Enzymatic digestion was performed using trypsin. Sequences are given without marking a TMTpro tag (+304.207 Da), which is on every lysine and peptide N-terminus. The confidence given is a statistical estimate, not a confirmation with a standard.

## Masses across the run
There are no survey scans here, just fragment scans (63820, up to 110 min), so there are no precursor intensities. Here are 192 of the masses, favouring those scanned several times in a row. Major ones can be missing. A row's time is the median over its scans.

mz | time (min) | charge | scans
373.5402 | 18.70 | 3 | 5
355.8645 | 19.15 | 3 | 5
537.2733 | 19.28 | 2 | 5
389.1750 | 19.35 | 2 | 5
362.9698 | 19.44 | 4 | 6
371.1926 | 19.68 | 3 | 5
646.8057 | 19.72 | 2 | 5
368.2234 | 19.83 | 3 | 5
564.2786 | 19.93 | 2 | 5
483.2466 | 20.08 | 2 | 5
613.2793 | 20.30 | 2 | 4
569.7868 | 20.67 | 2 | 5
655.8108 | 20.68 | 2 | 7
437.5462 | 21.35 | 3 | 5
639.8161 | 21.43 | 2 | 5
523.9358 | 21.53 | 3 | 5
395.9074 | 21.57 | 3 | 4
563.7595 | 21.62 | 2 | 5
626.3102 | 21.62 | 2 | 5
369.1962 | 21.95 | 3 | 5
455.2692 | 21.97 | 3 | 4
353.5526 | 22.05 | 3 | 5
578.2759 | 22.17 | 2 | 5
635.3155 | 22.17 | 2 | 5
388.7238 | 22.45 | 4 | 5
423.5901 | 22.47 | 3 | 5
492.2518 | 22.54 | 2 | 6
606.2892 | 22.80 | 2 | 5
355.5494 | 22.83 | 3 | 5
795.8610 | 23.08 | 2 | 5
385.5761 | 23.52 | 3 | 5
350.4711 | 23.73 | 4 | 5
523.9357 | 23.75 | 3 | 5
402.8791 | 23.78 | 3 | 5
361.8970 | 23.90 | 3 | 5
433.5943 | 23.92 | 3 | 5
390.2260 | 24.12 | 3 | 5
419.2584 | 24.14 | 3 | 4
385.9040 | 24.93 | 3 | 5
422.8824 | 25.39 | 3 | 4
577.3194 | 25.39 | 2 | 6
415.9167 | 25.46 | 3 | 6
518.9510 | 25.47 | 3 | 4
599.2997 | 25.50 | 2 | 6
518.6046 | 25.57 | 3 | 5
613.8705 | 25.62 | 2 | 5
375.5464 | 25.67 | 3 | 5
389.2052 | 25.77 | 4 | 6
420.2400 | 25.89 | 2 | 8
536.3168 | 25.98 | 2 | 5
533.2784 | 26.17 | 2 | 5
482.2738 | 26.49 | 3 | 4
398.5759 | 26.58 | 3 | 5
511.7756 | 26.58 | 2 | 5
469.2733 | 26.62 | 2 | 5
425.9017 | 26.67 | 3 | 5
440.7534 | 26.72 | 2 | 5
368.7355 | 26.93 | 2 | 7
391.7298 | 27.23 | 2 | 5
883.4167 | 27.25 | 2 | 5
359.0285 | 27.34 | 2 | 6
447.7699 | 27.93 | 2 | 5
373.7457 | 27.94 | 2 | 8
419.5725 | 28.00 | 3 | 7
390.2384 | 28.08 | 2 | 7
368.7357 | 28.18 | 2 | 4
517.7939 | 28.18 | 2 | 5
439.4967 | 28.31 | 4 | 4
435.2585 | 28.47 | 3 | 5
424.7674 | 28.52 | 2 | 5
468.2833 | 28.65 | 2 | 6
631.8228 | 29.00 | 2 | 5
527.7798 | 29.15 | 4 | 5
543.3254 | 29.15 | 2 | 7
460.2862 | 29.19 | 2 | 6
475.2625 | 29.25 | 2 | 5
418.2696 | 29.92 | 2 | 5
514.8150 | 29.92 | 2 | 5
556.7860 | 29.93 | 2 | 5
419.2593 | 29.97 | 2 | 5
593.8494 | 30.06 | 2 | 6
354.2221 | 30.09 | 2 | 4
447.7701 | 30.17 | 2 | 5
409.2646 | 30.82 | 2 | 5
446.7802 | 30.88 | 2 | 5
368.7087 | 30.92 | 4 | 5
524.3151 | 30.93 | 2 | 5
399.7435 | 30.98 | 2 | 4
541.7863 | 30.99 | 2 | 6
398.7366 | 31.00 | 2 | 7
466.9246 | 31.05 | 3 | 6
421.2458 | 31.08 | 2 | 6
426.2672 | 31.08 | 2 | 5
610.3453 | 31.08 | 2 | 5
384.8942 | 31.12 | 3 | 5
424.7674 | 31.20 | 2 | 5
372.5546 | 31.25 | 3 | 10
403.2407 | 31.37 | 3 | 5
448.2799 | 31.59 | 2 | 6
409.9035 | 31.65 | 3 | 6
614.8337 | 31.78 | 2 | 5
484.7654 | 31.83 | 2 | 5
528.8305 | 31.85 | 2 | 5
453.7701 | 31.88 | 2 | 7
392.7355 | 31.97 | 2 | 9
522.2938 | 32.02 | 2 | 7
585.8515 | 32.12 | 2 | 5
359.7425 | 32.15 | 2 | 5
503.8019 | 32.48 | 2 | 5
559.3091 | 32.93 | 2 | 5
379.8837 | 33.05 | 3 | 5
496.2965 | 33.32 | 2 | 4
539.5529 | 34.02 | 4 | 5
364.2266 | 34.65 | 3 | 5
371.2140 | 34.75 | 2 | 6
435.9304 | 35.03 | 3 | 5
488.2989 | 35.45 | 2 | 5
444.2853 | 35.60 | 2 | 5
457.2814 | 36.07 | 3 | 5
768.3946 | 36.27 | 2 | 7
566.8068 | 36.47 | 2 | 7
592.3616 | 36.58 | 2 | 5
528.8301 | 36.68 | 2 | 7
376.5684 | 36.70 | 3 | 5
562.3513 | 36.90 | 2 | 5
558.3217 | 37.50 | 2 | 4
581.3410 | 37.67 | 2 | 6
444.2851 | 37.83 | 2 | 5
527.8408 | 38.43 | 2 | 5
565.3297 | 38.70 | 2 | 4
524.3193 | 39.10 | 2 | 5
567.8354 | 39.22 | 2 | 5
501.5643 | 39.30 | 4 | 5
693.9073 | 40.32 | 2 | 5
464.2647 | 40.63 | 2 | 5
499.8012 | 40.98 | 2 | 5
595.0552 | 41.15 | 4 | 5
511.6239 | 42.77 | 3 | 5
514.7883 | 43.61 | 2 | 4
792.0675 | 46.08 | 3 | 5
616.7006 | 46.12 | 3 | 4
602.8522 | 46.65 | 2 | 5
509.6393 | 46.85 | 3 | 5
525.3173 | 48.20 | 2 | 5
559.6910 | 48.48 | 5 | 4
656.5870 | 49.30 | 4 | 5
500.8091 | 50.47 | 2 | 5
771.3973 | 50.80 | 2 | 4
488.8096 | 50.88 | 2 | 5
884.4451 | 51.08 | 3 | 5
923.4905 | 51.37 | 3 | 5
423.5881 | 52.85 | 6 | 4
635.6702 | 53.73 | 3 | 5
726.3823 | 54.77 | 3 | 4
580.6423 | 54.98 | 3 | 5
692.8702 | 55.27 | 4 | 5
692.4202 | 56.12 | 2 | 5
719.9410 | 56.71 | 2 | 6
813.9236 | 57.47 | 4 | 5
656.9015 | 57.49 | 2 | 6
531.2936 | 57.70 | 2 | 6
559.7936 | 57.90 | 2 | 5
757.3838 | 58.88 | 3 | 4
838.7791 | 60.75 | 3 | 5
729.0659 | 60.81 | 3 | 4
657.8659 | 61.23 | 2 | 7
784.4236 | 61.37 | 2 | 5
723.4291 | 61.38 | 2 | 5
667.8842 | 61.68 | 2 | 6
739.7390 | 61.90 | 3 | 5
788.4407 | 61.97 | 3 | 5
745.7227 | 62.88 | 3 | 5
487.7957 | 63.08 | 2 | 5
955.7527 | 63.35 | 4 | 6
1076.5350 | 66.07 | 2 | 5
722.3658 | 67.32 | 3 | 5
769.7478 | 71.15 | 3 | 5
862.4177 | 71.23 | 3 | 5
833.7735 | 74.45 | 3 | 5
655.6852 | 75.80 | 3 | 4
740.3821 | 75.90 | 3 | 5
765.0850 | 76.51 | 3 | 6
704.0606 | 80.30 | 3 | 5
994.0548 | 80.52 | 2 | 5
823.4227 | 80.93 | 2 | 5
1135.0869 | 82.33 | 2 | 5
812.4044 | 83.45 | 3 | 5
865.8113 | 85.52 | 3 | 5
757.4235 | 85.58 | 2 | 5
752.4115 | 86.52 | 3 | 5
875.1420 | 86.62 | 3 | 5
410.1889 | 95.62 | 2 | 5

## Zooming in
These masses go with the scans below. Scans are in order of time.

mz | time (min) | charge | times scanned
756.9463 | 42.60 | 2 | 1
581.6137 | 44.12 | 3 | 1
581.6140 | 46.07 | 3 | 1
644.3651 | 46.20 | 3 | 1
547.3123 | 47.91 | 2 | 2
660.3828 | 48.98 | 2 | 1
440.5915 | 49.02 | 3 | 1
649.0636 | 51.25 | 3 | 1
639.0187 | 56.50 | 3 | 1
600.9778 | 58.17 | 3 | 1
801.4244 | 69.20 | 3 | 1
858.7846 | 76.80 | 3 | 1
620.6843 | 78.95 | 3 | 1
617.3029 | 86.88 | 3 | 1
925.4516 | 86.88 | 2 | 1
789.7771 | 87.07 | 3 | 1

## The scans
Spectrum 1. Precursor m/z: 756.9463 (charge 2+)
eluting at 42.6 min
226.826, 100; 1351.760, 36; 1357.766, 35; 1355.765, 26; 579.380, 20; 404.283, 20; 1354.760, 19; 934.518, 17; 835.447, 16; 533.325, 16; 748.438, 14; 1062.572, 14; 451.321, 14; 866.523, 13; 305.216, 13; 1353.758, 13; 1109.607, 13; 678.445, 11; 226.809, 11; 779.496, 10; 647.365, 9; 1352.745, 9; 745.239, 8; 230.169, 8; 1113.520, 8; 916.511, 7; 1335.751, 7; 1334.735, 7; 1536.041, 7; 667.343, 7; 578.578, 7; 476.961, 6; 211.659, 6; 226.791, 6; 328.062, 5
Top candidate: VENSTVQK (almost certain)
What each peak is:
| m/z | ion |
|---|---|
| 579.380 | y2 |
| 404.283 | b1 |
| 934.518 | b6 |
| 835.447 | b5 |
| 533.325 | b2 |
| 748.438 | precursor-NH3++ |
| 1062.572 | b7 |
| 451.321 | y1 |
| 866.523 | y5 |
| 305.216 | cleaved tag |
| 1109.607 | y7 |
| 678.445 | y3 |
| 779.496 | y4 |
| 647.365 | b3 |
| 916.511 | b6-H2O |

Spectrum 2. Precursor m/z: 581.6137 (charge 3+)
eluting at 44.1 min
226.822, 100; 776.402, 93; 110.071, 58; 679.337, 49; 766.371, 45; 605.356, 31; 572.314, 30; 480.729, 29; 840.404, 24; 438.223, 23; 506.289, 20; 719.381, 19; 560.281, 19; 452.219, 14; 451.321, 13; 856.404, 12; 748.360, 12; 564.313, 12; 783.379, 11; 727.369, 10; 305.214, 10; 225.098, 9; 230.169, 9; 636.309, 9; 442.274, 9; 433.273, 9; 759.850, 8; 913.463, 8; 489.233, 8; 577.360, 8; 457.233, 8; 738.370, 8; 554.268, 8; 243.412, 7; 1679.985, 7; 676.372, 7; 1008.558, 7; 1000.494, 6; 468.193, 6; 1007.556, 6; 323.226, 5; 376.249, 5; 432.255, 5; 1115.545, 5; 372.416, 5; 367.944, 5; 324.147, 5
Top candidate: AGMDSHGFGM(+15.99)ASVR (almost certain)
What each peak is:
| m/z | ion |
|---|---|
| 776.402 | y8-CH4SO |
| 110.071 | imm. H |
| 679.337 | b4 |
| 766.371 | b5 |
| 572.314 | y6-CH4SO |
| 480.729 | b7++ |
| 840.404 | y8 |
| 719.381 | y7-CH4SO |
| 560.281 | precursor-CH4SO+++ |
| 452.219 | b6++ |
| 748.360 | b5-H2O |
| 564.313 | b3 |
| 783.379 | y7 |
| 305.214 | cleaved tag |
| 636.309 | y6 |
| 433.273 | b2 |
| 913.463 | y9-CH4SO |
| 489.233 | y9++ |
| 457.233 | y9-CH4SO++ |
| 554.268 | b8++ |
| 1000.494 | y10-CH4SO |
| 376.249 | b1 |
| 432.255 | y4 |

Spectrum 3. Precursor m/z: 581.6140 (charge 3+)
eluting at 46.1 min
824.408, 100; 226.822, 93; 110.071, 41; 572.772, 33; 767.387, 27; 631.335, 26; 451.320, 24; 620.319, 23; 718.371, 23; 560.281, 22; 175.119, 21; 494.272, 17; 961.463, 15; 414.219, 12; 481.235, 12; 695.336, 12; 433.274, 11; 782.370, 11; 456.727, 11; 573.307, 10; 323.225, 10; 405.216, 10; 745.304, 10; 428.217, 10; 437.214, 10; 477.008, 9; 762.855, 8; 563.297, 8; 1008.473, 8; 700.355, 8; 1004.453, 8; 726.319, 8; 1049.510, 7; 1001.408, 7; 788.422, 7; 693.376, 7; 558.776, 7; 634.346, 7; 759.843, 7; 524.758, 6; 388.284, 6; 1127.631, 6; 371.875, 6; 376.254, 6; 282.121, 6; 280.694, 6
Top candidate: AGM(+15.99)DSHGFGMASVR (almost certain)
What each peak is:
| m/z | ion |
|---|---|
| 824.408 | y8 |
| 110.071 | imm. H |
| 767.387 | y7 |
| 631.335 | b4-CH4SO |
| 620.319 | y6 |
| 718.371 | b5-CH4SO |
| 560.281 | precursor-CH4SO+++ |
| 175.119 | y1 |
| 961.463 | y9 |
| 481.235 | y9++ |
| 695.336 | b4 |
| 433.274 | b2 |
| 782.370 | b5 |
| 563.297 | y5 |
| 726.319 | b12-H2O++ |
| 524.758 | y10++ |
| 376.254 | b1 |
| 282.121 | internal-SHG |

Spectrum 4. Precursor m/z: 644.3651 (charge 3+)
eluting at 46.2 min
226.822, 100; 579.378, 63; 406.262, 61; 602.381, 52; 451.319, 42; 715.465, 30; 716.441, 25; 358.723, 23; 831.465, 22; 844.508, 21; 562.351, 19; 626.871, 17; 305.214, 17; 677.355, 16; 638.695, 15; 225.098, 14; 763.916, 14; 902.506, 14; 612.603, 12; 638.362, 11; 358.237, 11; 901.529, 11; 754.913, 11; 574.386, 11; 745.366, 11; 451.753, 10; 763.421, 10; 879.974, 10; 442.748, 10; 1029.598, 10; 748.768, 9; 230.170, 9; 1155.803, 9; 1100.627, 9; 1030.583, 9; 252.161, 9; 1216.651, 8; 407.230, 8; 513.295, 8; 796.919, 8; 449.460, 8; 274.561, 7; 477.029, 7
Top candidate: TPVLEGQAN(+0.98)HQK (almost certain)
What each peak is:
| m/z | ion |
|---|---|
| 579.378 | y2 |
| 406.262 | b1 |
| 602.381 | b3 |
| 451.319 | y1 |
| 715.465 | b4 |
| 716.441 | y3 |
| 358.723 | y3++ |
| 831.465 | y4 |
| 844.508 | b5 |
| 562.351 | y2-NH3 |
| 305.214 | cleaved tag |
| 638.695 | precursor-NH3+++ |
| 763.916 | y11++ isotope |
| 902.506 | y5 |
| 638.362 | precursor-H2O+++ |
| 901.529 | b6 |
| 754.913 | y11-NH3++ |
| 574.386 | a3 |
| 451.753 | y5++ |
| 763.421 | y11++ |
| 1029.598 | b7 |
| 1100.627 | b8 |

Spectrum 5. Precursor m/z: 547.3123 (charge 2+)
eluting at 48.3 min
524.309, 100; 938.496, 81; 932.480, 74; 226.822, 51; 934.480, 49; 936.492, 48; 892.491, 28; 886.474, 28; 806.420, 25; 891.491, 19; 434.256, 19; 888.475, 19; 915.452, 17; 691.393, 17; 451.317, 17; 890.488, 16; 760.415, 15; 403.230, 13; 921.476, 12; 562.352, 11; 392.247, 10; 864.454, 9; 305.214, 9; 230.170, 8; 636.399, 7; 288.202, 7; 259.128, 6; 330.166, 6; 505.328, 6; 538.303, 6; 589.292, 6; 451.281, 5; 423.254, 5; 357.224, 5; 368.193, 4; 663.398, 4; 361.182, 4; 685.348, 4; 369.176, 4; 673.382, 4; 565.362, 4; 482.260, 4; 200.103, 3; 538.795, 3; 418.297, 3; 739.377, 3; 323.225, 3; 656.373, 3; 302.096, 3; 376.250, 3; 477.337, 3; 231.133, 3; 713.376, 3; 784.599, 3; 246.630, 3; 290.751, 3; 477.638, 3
Top candidate: LSGEDLR (less likely)
What each peak is:
| m/z | ion |
|---|---|
| 806.420 | b5 |
| 691.393 | b4 |
| 403.230 | y3 |
| 562.352 | b3 |
| 305.214 | cleaved tag |
| 288.202 | y2 |
| 505.328 | b2 |
| 538.303 | precursor-H2O++ |
| 589.292 | y5 |
| 663.398 | a4 |
| 673.382 | b4-H2O |
| 538.795 | precursor-NH3++ |
| 418.297 | b1 |
| 477.337 | a2 |

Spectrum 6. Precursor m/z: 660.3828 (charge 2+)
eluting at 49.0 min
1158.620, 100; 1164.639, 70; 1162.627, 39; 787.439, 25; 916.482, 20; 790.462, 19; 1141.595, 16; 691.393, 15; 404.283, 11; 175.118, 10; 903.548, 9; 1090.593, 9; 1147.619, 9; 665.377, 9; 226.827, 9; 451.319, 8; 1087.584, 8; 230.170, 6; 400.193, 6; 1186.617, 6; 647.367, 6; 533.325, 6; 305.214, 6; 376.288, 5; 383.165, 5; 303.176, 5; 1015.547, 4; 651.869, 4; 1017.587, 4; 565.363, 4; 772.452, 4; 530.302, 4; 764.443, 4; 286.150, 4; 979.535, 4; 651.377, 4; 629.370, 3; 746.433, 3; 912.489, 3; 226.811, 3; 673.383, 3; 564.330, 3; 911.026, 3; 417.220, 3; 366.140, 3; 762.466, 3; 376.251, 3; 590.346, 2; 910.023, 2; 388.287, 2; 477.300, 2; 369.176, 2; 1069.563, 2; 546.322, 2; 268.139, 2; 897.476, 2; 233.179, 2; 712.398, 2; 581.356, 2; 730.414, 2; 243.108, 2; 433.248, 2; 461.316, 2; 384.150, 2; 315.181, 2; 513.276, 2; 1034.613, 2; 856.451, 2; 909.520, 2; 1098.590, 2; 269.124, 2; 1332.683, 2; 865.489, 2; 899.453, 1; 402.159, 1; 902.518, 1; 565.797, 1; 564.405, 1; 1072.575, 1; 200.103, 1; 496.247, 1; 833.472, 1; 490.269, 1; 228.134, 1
Top candidate: VEGTVLNQR (almost certain)
What each peak is:
| m/z | ion |
|---|---|
| 787.439 | y7 |
| 916.482 | y8 |
| 790.462 | b5 |
| 691.393 | b4 |
| 404.283 | b1 |
| 175.118 | y1 |
| 903.548 | b6 |
| 400.193 | y3-NH3 |
| 533.325 | b2 |
| 305.214 | cleaved tag |
| 376.288 | a1 |
| 303.176 | y2 |
| 651.869 | precursor-NH3++ |
| 1017.587 | b7 |
| 772.452 | b5-H2O |
| 530.302 | y4 |
| 286.150 | y2-NH3 |
| 651.377 | precursor-H2O++ |
| 629.370 | y5 |
| 673.383 | b4-H2O |
| 417.220 | y3 |
| 762.466 | a5 |
| 590.346 | b3 |
| 730.414 | y6 |
| 513.276 | y4-NH3 |
| 899.453 | y8-NH3 |

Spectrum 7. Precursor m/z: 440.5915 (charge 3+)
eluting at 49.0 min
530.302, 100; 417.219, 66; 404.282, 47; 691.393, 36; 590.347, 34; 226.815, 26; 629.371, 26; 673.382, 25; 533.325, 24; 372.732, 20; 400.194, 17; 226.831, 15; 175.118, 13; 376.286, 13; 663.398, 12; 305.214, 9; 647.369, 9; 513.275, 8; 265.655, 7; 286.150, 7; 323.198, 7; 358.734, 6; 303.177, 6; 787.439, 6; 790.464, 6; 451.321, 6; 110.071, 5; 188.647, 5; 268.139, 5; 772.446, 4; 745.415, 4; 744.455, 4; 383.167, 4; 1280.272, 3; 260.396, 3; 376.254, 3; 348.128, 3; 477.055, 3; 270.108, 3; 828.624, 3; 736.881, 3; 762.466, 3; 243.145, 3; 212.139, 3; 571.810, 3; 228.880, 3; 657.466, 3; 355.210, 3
Same neutral mass as scan 6, in a different charge state and at about the same time. Shared peaks include that scan's b4, b5, y1, y2, y3, y4, y5 and y7.
Top candidate: VEGTVLNQR (almost certain)
What each peak is:
| m/z | ion |
|---|---|
| 530.302 | y4 |
| 417.219 | y3 |
| 404.282 | b1 |
| 691.393 | b4 |
| 590.347 | b3 |
| 629.371 | y5 |
| 673.382 | b4-H2O |
| 533.325 | b2 |
| 400.194 | y3-NH3 |
| 175.118 | y1 |
| 376.286 | a1 |
| 663.398 | a4 |
| 305.214 | cleaved tag |
| 513.275 | y4-NH3 |
| 265.655 | y4++ |
| 286.150 | y2-NH3 |
| 303.177 | y2 |
| 787.439 | y7 |
| 790.464 | b5 |
| 772.446 | b5-H2O |
| 762.466 | a5 |

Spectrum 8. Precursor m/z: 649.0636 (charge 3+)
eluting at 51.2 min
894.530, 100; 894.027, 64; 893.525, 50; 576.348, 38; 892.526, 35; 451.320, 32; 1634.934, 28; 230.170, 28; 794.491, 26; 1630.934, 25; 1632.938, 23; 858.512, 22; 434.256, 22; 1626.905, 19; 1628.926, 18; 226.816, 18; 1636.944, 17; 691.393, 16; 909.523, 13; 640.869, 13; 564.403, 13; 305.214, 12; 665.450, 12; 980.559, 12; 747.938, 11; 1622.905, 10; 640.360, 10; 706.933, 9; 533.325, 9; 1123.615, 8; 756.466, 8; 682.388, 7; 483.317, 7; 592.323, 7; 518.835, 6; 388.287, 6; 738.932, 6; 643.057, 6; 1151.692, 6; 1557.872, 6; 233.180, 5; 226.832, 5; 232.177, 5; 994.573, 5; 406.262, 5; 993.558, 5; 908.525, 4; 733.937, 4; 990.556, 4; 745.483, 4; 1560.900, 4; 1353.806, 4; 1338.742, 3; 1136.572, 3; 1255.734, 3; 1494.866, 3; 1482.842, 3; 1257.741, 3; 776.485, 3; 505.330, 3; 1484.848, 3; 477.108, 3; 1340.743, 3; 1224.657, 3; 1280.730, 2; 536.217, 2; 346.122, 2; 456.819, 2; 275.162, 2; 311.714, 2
Top candidate: EVKADETLK (almost certain)
What each peak is:
| m/z | ion |
|---|---|
| 576.348 | b5++ |
| 451.320 | y1 |
| 794.491 | y4 |
| 434.256 | b1 |
| 691.393 | b7++ |
| 909.523 | y5 |
| 640.869 | b6++ |
| 564.403 | y2 |
| 305.214 | cleaved tag |
| 665.450 | y3 |
| 980.559 | y6 |
| 747.938 | b8++ |
| 706.933 | y7++ |
| 533.325 | b2 |
| 756.466 | y8++ |
| 682.388 | b7-H2O++ |
| 483.317 | b3++ |
| 518.835 | b4++ |
| 738.932 | b8-H2O++ |
| 643.057 | precursor-H2O+++ |
| 1151.692 | b5 |
| 406.262 | a1 |
| 1494.866 | b8 |
| 776.485 | y4-H2O |
| 505.330 | a2 |
| 1280.730 | b6 |
| 346.122 | internal-DET |

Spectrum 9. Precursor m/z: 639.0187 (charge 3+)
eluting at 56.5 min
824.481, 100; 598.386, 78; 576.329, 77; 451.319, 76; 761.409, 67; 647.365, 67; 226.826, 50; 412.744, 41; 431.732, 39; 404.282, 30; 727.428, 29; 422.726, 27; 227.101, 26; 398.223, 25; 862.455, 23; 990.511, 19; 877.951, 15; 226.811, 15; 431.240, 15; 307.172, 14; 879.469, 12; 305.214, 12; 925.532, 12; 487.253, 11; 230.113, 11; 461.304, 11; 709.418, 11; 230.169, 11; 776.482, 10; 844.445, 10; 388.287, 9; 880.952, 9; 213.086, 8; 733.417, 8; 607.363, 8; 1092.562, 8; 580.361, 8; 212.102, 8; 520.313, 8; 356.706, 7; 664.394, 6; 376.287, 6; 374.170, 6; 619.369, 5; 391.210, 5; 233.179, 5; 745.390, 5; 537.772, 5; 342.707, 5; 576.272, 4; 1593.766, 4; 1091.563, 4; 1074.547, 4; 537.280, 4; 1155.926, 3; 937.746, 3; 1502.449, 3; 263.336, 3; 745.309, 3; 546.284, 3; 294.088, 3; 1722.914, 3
Top candidate: VGDANTQTPEFK (almost certain)
What each peak is:
| m/z | ion |
|---|---|
| 824.481 | y4 |
| 598.386 | y2 |
| 576.329 | b3 |
| 451.319 | y1 |
| 761.409 | b5 |
| 647.365 | b4 |
| 412.744 | y4++ |
| 404.282 | b1 |
| 727.428 | y3 |
| 227.101 | internal-PE |
| 862.455 | b6 |
| 990.511 | b7 |
| 305.214 | cleaved tag |
| 925.532 | y5 |
| 230.113 | internal-TQ |
| 461.304 | b2 |
| 709.418 | y3-H2O |
| 844.445 | b6-H2O |
| 733.417 | a5 |
| 212.102 | internal-TQ-H2O |
| 376.287 | a1 |
| 374.170 | internal-PEF |
| 619.369 | a4 |
| 1091.563 | b8 |

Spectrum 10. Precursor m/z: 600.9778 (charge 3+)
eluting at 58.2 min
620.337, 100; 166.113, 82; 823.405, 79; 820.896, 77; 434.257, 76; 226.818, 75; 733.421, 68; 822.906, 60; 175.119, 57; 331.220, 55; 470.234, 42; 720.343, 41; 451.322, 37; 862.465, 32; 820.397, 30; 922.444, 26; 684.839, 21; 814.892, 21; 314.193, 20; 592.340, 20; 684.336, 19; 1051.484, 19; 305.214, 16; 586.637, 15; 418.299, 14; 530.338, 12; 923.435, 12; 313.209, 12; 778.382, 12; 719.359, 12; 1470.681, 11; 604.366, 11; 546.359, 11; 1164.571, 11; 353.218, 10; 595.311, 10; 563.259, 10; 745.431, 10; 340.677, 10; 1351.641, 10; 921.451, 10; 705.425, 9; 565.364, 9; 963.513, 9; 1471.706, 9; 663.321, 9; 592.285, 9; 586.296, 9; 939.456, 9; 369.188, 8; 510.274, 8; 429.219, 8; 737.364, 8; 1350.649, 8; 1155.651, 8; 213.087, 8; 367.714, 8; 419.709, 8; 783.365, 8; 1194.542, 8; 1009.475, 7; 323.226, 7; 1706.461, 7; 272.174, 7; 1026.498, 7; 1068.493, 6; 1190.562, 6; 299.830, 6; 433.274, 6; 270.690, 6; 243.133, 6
Top candidate: EWLETTGAYDRR (almost certain)
What each peak is:
| m/z | ion |
|---|---|
| 620.337 | b2 |
| 166.113 | y2++ |
| 434.257 | b1 |
| 733.421 | b3 |
| 175.119 | y1 |
| 331.220 | y2 |
| 470.234 | y8++ |
| 720.343 | y6-NH3 |
| 862.465 | b4 |
| 820.397 | y7-H2O |
| 922.444 | y8-NH3 |
| 684.839 | y11++ isotope |
| 314.193 | y2-NH3 |
| 592.340 | a2 |
| 684.336 | y11++ |
| 1051.484 | y9-NH3 |
| 305.214 | cleaved tag |
| 313.209 | y2-H2O |
| 719.359 | y6-H2O |
| 1164.571 | y10-NH3 |
| 595.311 | precursor-NH3+++ |
| 340.677 | y5++ |
| 1351.641 | y11-NH3 isotope |
| 921.451 | y8-H2O |
| 705.425 | a3 |
| 963.513 | b5 |
| 663.321 | y5-NH3 |
| 592.285 | y4-NH3 |
| 939.456 | y8 |
| 369.188 | y6++ |
| 429.219 | y3-NH3 |
| 737.364 | y6 |
| 1350.649 | y11-NH3 |
| 419.709 | y7++ |
| 1068.493 | y9 |
| 243.133 | internal-LE |

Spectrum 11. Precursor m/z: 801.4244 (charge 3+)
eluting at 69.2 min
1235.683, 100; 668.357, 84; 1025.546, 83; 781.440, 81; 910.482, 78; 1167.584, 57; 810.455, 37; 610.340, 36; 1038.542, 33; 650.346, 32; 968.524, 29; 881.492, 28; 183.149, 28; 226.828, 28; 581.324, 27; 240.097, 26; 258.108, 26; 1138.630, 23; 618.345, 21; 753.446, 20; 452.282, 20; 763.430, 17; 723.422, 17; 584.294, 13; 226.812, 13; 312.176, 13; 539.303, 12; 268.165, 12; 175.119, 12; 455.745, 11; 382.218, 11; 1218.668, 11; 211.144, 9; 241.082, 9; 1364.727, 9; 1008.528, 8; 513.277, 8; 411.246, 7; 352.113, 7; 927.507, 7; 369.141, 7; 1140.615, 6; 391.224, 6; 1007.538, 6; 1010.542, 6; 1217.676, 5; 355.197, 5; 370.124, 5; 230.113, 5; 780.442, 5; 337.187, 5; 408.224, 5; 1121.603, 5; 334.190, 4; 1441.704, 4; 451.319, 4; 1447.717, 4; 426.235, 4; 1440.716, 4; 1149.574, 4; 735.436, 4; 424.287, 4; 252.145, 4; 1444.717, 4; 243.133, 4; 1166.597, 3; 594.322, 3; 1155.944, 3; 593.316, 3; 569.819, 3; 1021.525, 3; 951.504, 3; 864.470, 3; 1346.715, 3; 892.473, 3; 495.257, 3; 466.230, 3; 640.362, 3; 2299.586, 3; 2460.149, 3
Top candidate: FESIEQEPLGSASIAQVHR (almost certain)
What each peak is:
| m/z | ion |
|---|---|
| 1235.683 | y12 |
| 668.357 | b3 |
| 1025.546 | y10 |
| 781.440 | b4 |
| 910.482 | b5 |
| 1167.584 | b7 |
| 810.455 | y7 |
| 610.340 | y5 |
| 1038.542 | b6 |
| 650.346 | b3-H2O |
| 968.524 | y9 |
| 881.492 | y8 |
| 183.149 | internal-PL-CO |
| 581.324 | b2 |
| 240.097 | internal-EQ-H2O |
| 258.108 | internal-EQ |
| 1138.630 | y11 |
| 618.345 | y12++ |
| 753.446 | a4 |
| 452.282 | b1 |
| 763.430 | b4-H2O |
| 723.422 | y6 |
| 312.176 | y2 |
| 539.303 | y4 |
| 268.165 | internal-PLG |
| 175.119 | y1 |
| 211.144 | internal-PL |
| 1364.727 | y13 |
| 1008.528 | y10-NH3 |
| 513.277 | y10++ |
| 411.246 | y3 |
| 1007.538 | y10-H2O |
| 1010.542 | a6 |
| 1217.676 | y12-H2O |
| 355.197 | internal-PLGS |
| 230.113 | internal-EQ-CO |
| 1121.603 | y11-NH3 |
| 426.235 | internal-PLGSA |
| 1149.574 | b7-H2O |
| 424.287 | a1 |
| 243.133 | internal-IE |
| 593.316 | y5-NH3 |
| 569.819 | y11++ |
| 951.504 | y9-NH3 |
| 864.470 | y8-NH3 |
| 1346.715 | y13-H2O |
| 892.473 | b5-H2O |
| 640.362 | a3 |

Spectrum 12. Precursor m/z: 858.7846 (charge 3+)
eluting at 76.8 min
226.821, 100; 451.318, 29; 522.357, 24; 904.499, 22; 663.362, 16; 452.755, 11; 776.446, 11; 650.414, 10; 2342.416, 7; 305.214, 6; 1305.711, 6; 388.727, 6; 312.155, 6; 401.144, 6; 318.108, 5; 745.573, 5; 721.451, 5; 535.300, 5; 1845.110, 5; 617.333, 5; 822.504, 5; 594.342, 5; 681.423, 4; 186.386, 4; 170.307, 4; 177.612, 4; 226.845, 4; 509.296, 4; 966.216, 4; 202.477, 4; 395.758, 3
Top candidate: TEQLQLDTAM(+15.99)WDTAQAK (almost certain)
What each peak is:
| m/z | ion |
|---|---|
| 451.318 | y1 |
| 522.357 | y2 |
| 904.499 | b5 |
| 663.362 | b3 |
| 776.446 | b4 |
| 650.414 | y3 |
| 305.214 | cleaved tag |
| 721.451 | y4 |
| 535.300 | b2 |
| 822.504 | y5 |

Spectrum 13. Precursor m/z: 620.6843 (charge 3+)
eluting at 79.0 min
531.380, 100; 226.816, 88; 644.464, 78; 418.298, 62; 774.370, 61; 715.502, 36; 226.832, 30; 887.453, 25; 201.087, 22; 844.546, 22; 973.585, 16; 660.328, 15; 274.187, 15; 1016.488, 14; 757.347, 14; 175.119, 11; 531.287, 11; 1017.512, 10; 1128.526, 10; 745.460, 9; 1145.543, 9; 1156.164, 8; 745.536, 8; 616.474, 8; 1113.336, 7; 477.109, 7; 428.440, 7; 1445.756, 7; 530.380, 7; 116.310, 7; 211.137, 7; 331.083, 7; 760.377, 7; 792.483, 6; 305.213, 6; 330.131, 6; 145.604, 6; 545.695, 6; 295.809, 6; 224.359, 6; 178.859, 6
Top candidate: ILIAEELNEQEVR (almost certain)
What each peak is:
| m/z | ion |
|---|---|
| 531.380 | b2 |
| 644.464 | b3 |
| 418.298 | b1 |
| 774.370 | y6 |
| 715.502 | b4 |
| 887.453 | y7 |
| 201.087 | internal-AE |
| 844.546 | b5 |
| 973.585 | b6 |
| 660.328 | y5 |
| 274.187 | y2 |
| 1016.488 | y8 |
| 757.347 | y6-NH3 |
| 175.119 | y1 |
| 531.287 | y4 |
| 1145.543 | y9 |
| 616.474 | a3 |
| 305.213 | cleaved tag |
| 330.131 | internal-AEE |

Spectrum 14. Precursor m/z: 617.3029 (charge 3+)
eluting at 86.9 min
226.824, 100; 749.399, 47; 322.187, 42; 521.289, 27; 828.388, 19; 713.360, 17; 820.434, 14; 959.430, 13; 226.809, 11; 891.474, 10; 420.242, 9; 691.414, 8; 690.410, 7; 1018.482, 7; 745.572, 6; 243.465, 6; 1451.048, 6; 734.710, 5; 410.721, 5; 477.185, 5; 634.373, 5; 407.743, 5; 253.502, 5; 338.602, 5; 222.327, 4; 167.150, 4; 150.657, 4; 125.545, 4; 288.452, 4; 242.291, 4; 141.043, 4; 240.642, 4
Top candidate: DTLDAAMDYLDFR (almost certain)
What each peak is:
| m/z | ion |
|---|---|
| 749.399 | b4 |
| 322.187 | y2 |
| 521.289 | b2 |
| 828.388 | y6 |
| 713.360 | y5 |
| 820.434 | b5 |
| 959.430 | y7 |
| 891.474 | b6 |
| 420.242 | b1 |
| 634.373 | b3 |

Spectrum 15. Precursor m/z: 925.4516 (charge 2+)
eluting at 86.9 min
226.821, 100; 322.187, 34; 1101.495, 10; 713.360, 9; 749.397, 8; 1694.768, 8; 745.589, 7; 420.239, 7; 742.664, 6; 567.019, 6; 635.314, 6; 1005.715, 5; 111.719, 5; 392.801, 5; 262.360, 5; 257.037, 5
Same neutral mass as scan 14, in a different charge state and at about the same time. The peaks in common include that scan's b1, b4, y2 and y5.
Top candidate: DTLDAAMDYLDFR (highly likely)
What each peak is:
| m/z | ion |
|---|---|
| 322.187 | y2 |
| 1101.495 | y9 |
| 713.360 | y5 |
| 749.397 | b4 |
| 420.239 | b1 |

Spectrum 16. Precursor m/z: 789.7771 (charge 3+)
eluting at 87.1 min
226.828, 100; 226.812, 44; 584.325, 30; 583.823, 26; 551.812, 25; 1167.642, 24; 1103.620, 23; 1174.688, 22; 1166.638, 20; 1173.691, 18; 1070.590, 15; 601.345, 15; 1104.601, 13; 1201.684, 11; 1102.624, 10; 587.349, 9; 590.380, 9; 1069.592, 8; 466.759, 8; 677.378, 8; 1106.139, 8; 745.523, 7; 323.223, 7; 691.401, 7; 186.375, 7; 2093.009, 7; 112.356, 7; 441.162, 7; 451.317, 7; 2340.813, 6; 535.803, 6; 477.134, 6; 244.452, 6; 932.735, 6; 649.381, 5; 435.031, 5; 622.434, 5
Top candidate: RAEAEALGVPPDLIEDVLR (about even)
What each peak is:
| m/z | ion |
|---|---|
| 584.325 | y10++ isotope |
| 583.823 | y10++ |
| 551.812 | b8++ |
| 1167.642 | y10 isotope |
| 1174.688 | a9 isotope |
| 1166.638 | y10 |
| 1173.691 | a9 |
| 601.345 | b9++ |
| 1201.684 | b9 |
| 1102.624 | b8 |
| 1069.592 | y9 |
| 466.759 | b6++ |

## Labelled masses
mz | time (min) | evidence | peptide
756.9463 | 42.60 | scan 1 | VENSTVQK
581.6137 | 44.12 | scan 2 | AGMDSHGFGM(+15.99)ASVR
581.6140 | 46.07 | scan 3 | AGM(+15.99)DSHGFGMASVR
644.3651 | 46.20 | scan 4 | TPVLEGQAN(+0.98)HQK
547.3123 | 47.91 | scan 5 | LSGEDLR (only a guess)
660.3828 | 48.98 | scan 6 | VEGTVLNQR
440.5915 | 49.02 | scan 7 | VEGTVLNQR
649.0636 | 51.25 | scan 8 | EVKADETLK
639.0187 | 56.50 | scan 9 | VGDANTQTPEFK
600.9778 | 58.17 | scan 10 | EWLETTGAYDRR
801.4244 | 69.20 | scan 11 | FESIEQEPLGSASIAQVHR
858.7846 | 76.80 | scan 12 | TEQLQLDTAM(+15.99)WDTAQAK
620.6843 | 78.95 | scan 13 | ILIAEELNEQEVR
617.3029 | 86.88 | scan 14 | DTLDAAMDYLDFR
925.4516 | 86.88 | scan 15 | DTLDAAMDYLDFR
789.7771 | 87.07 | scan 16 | RAEAEALGVPPDLIEDVLR (uncertain)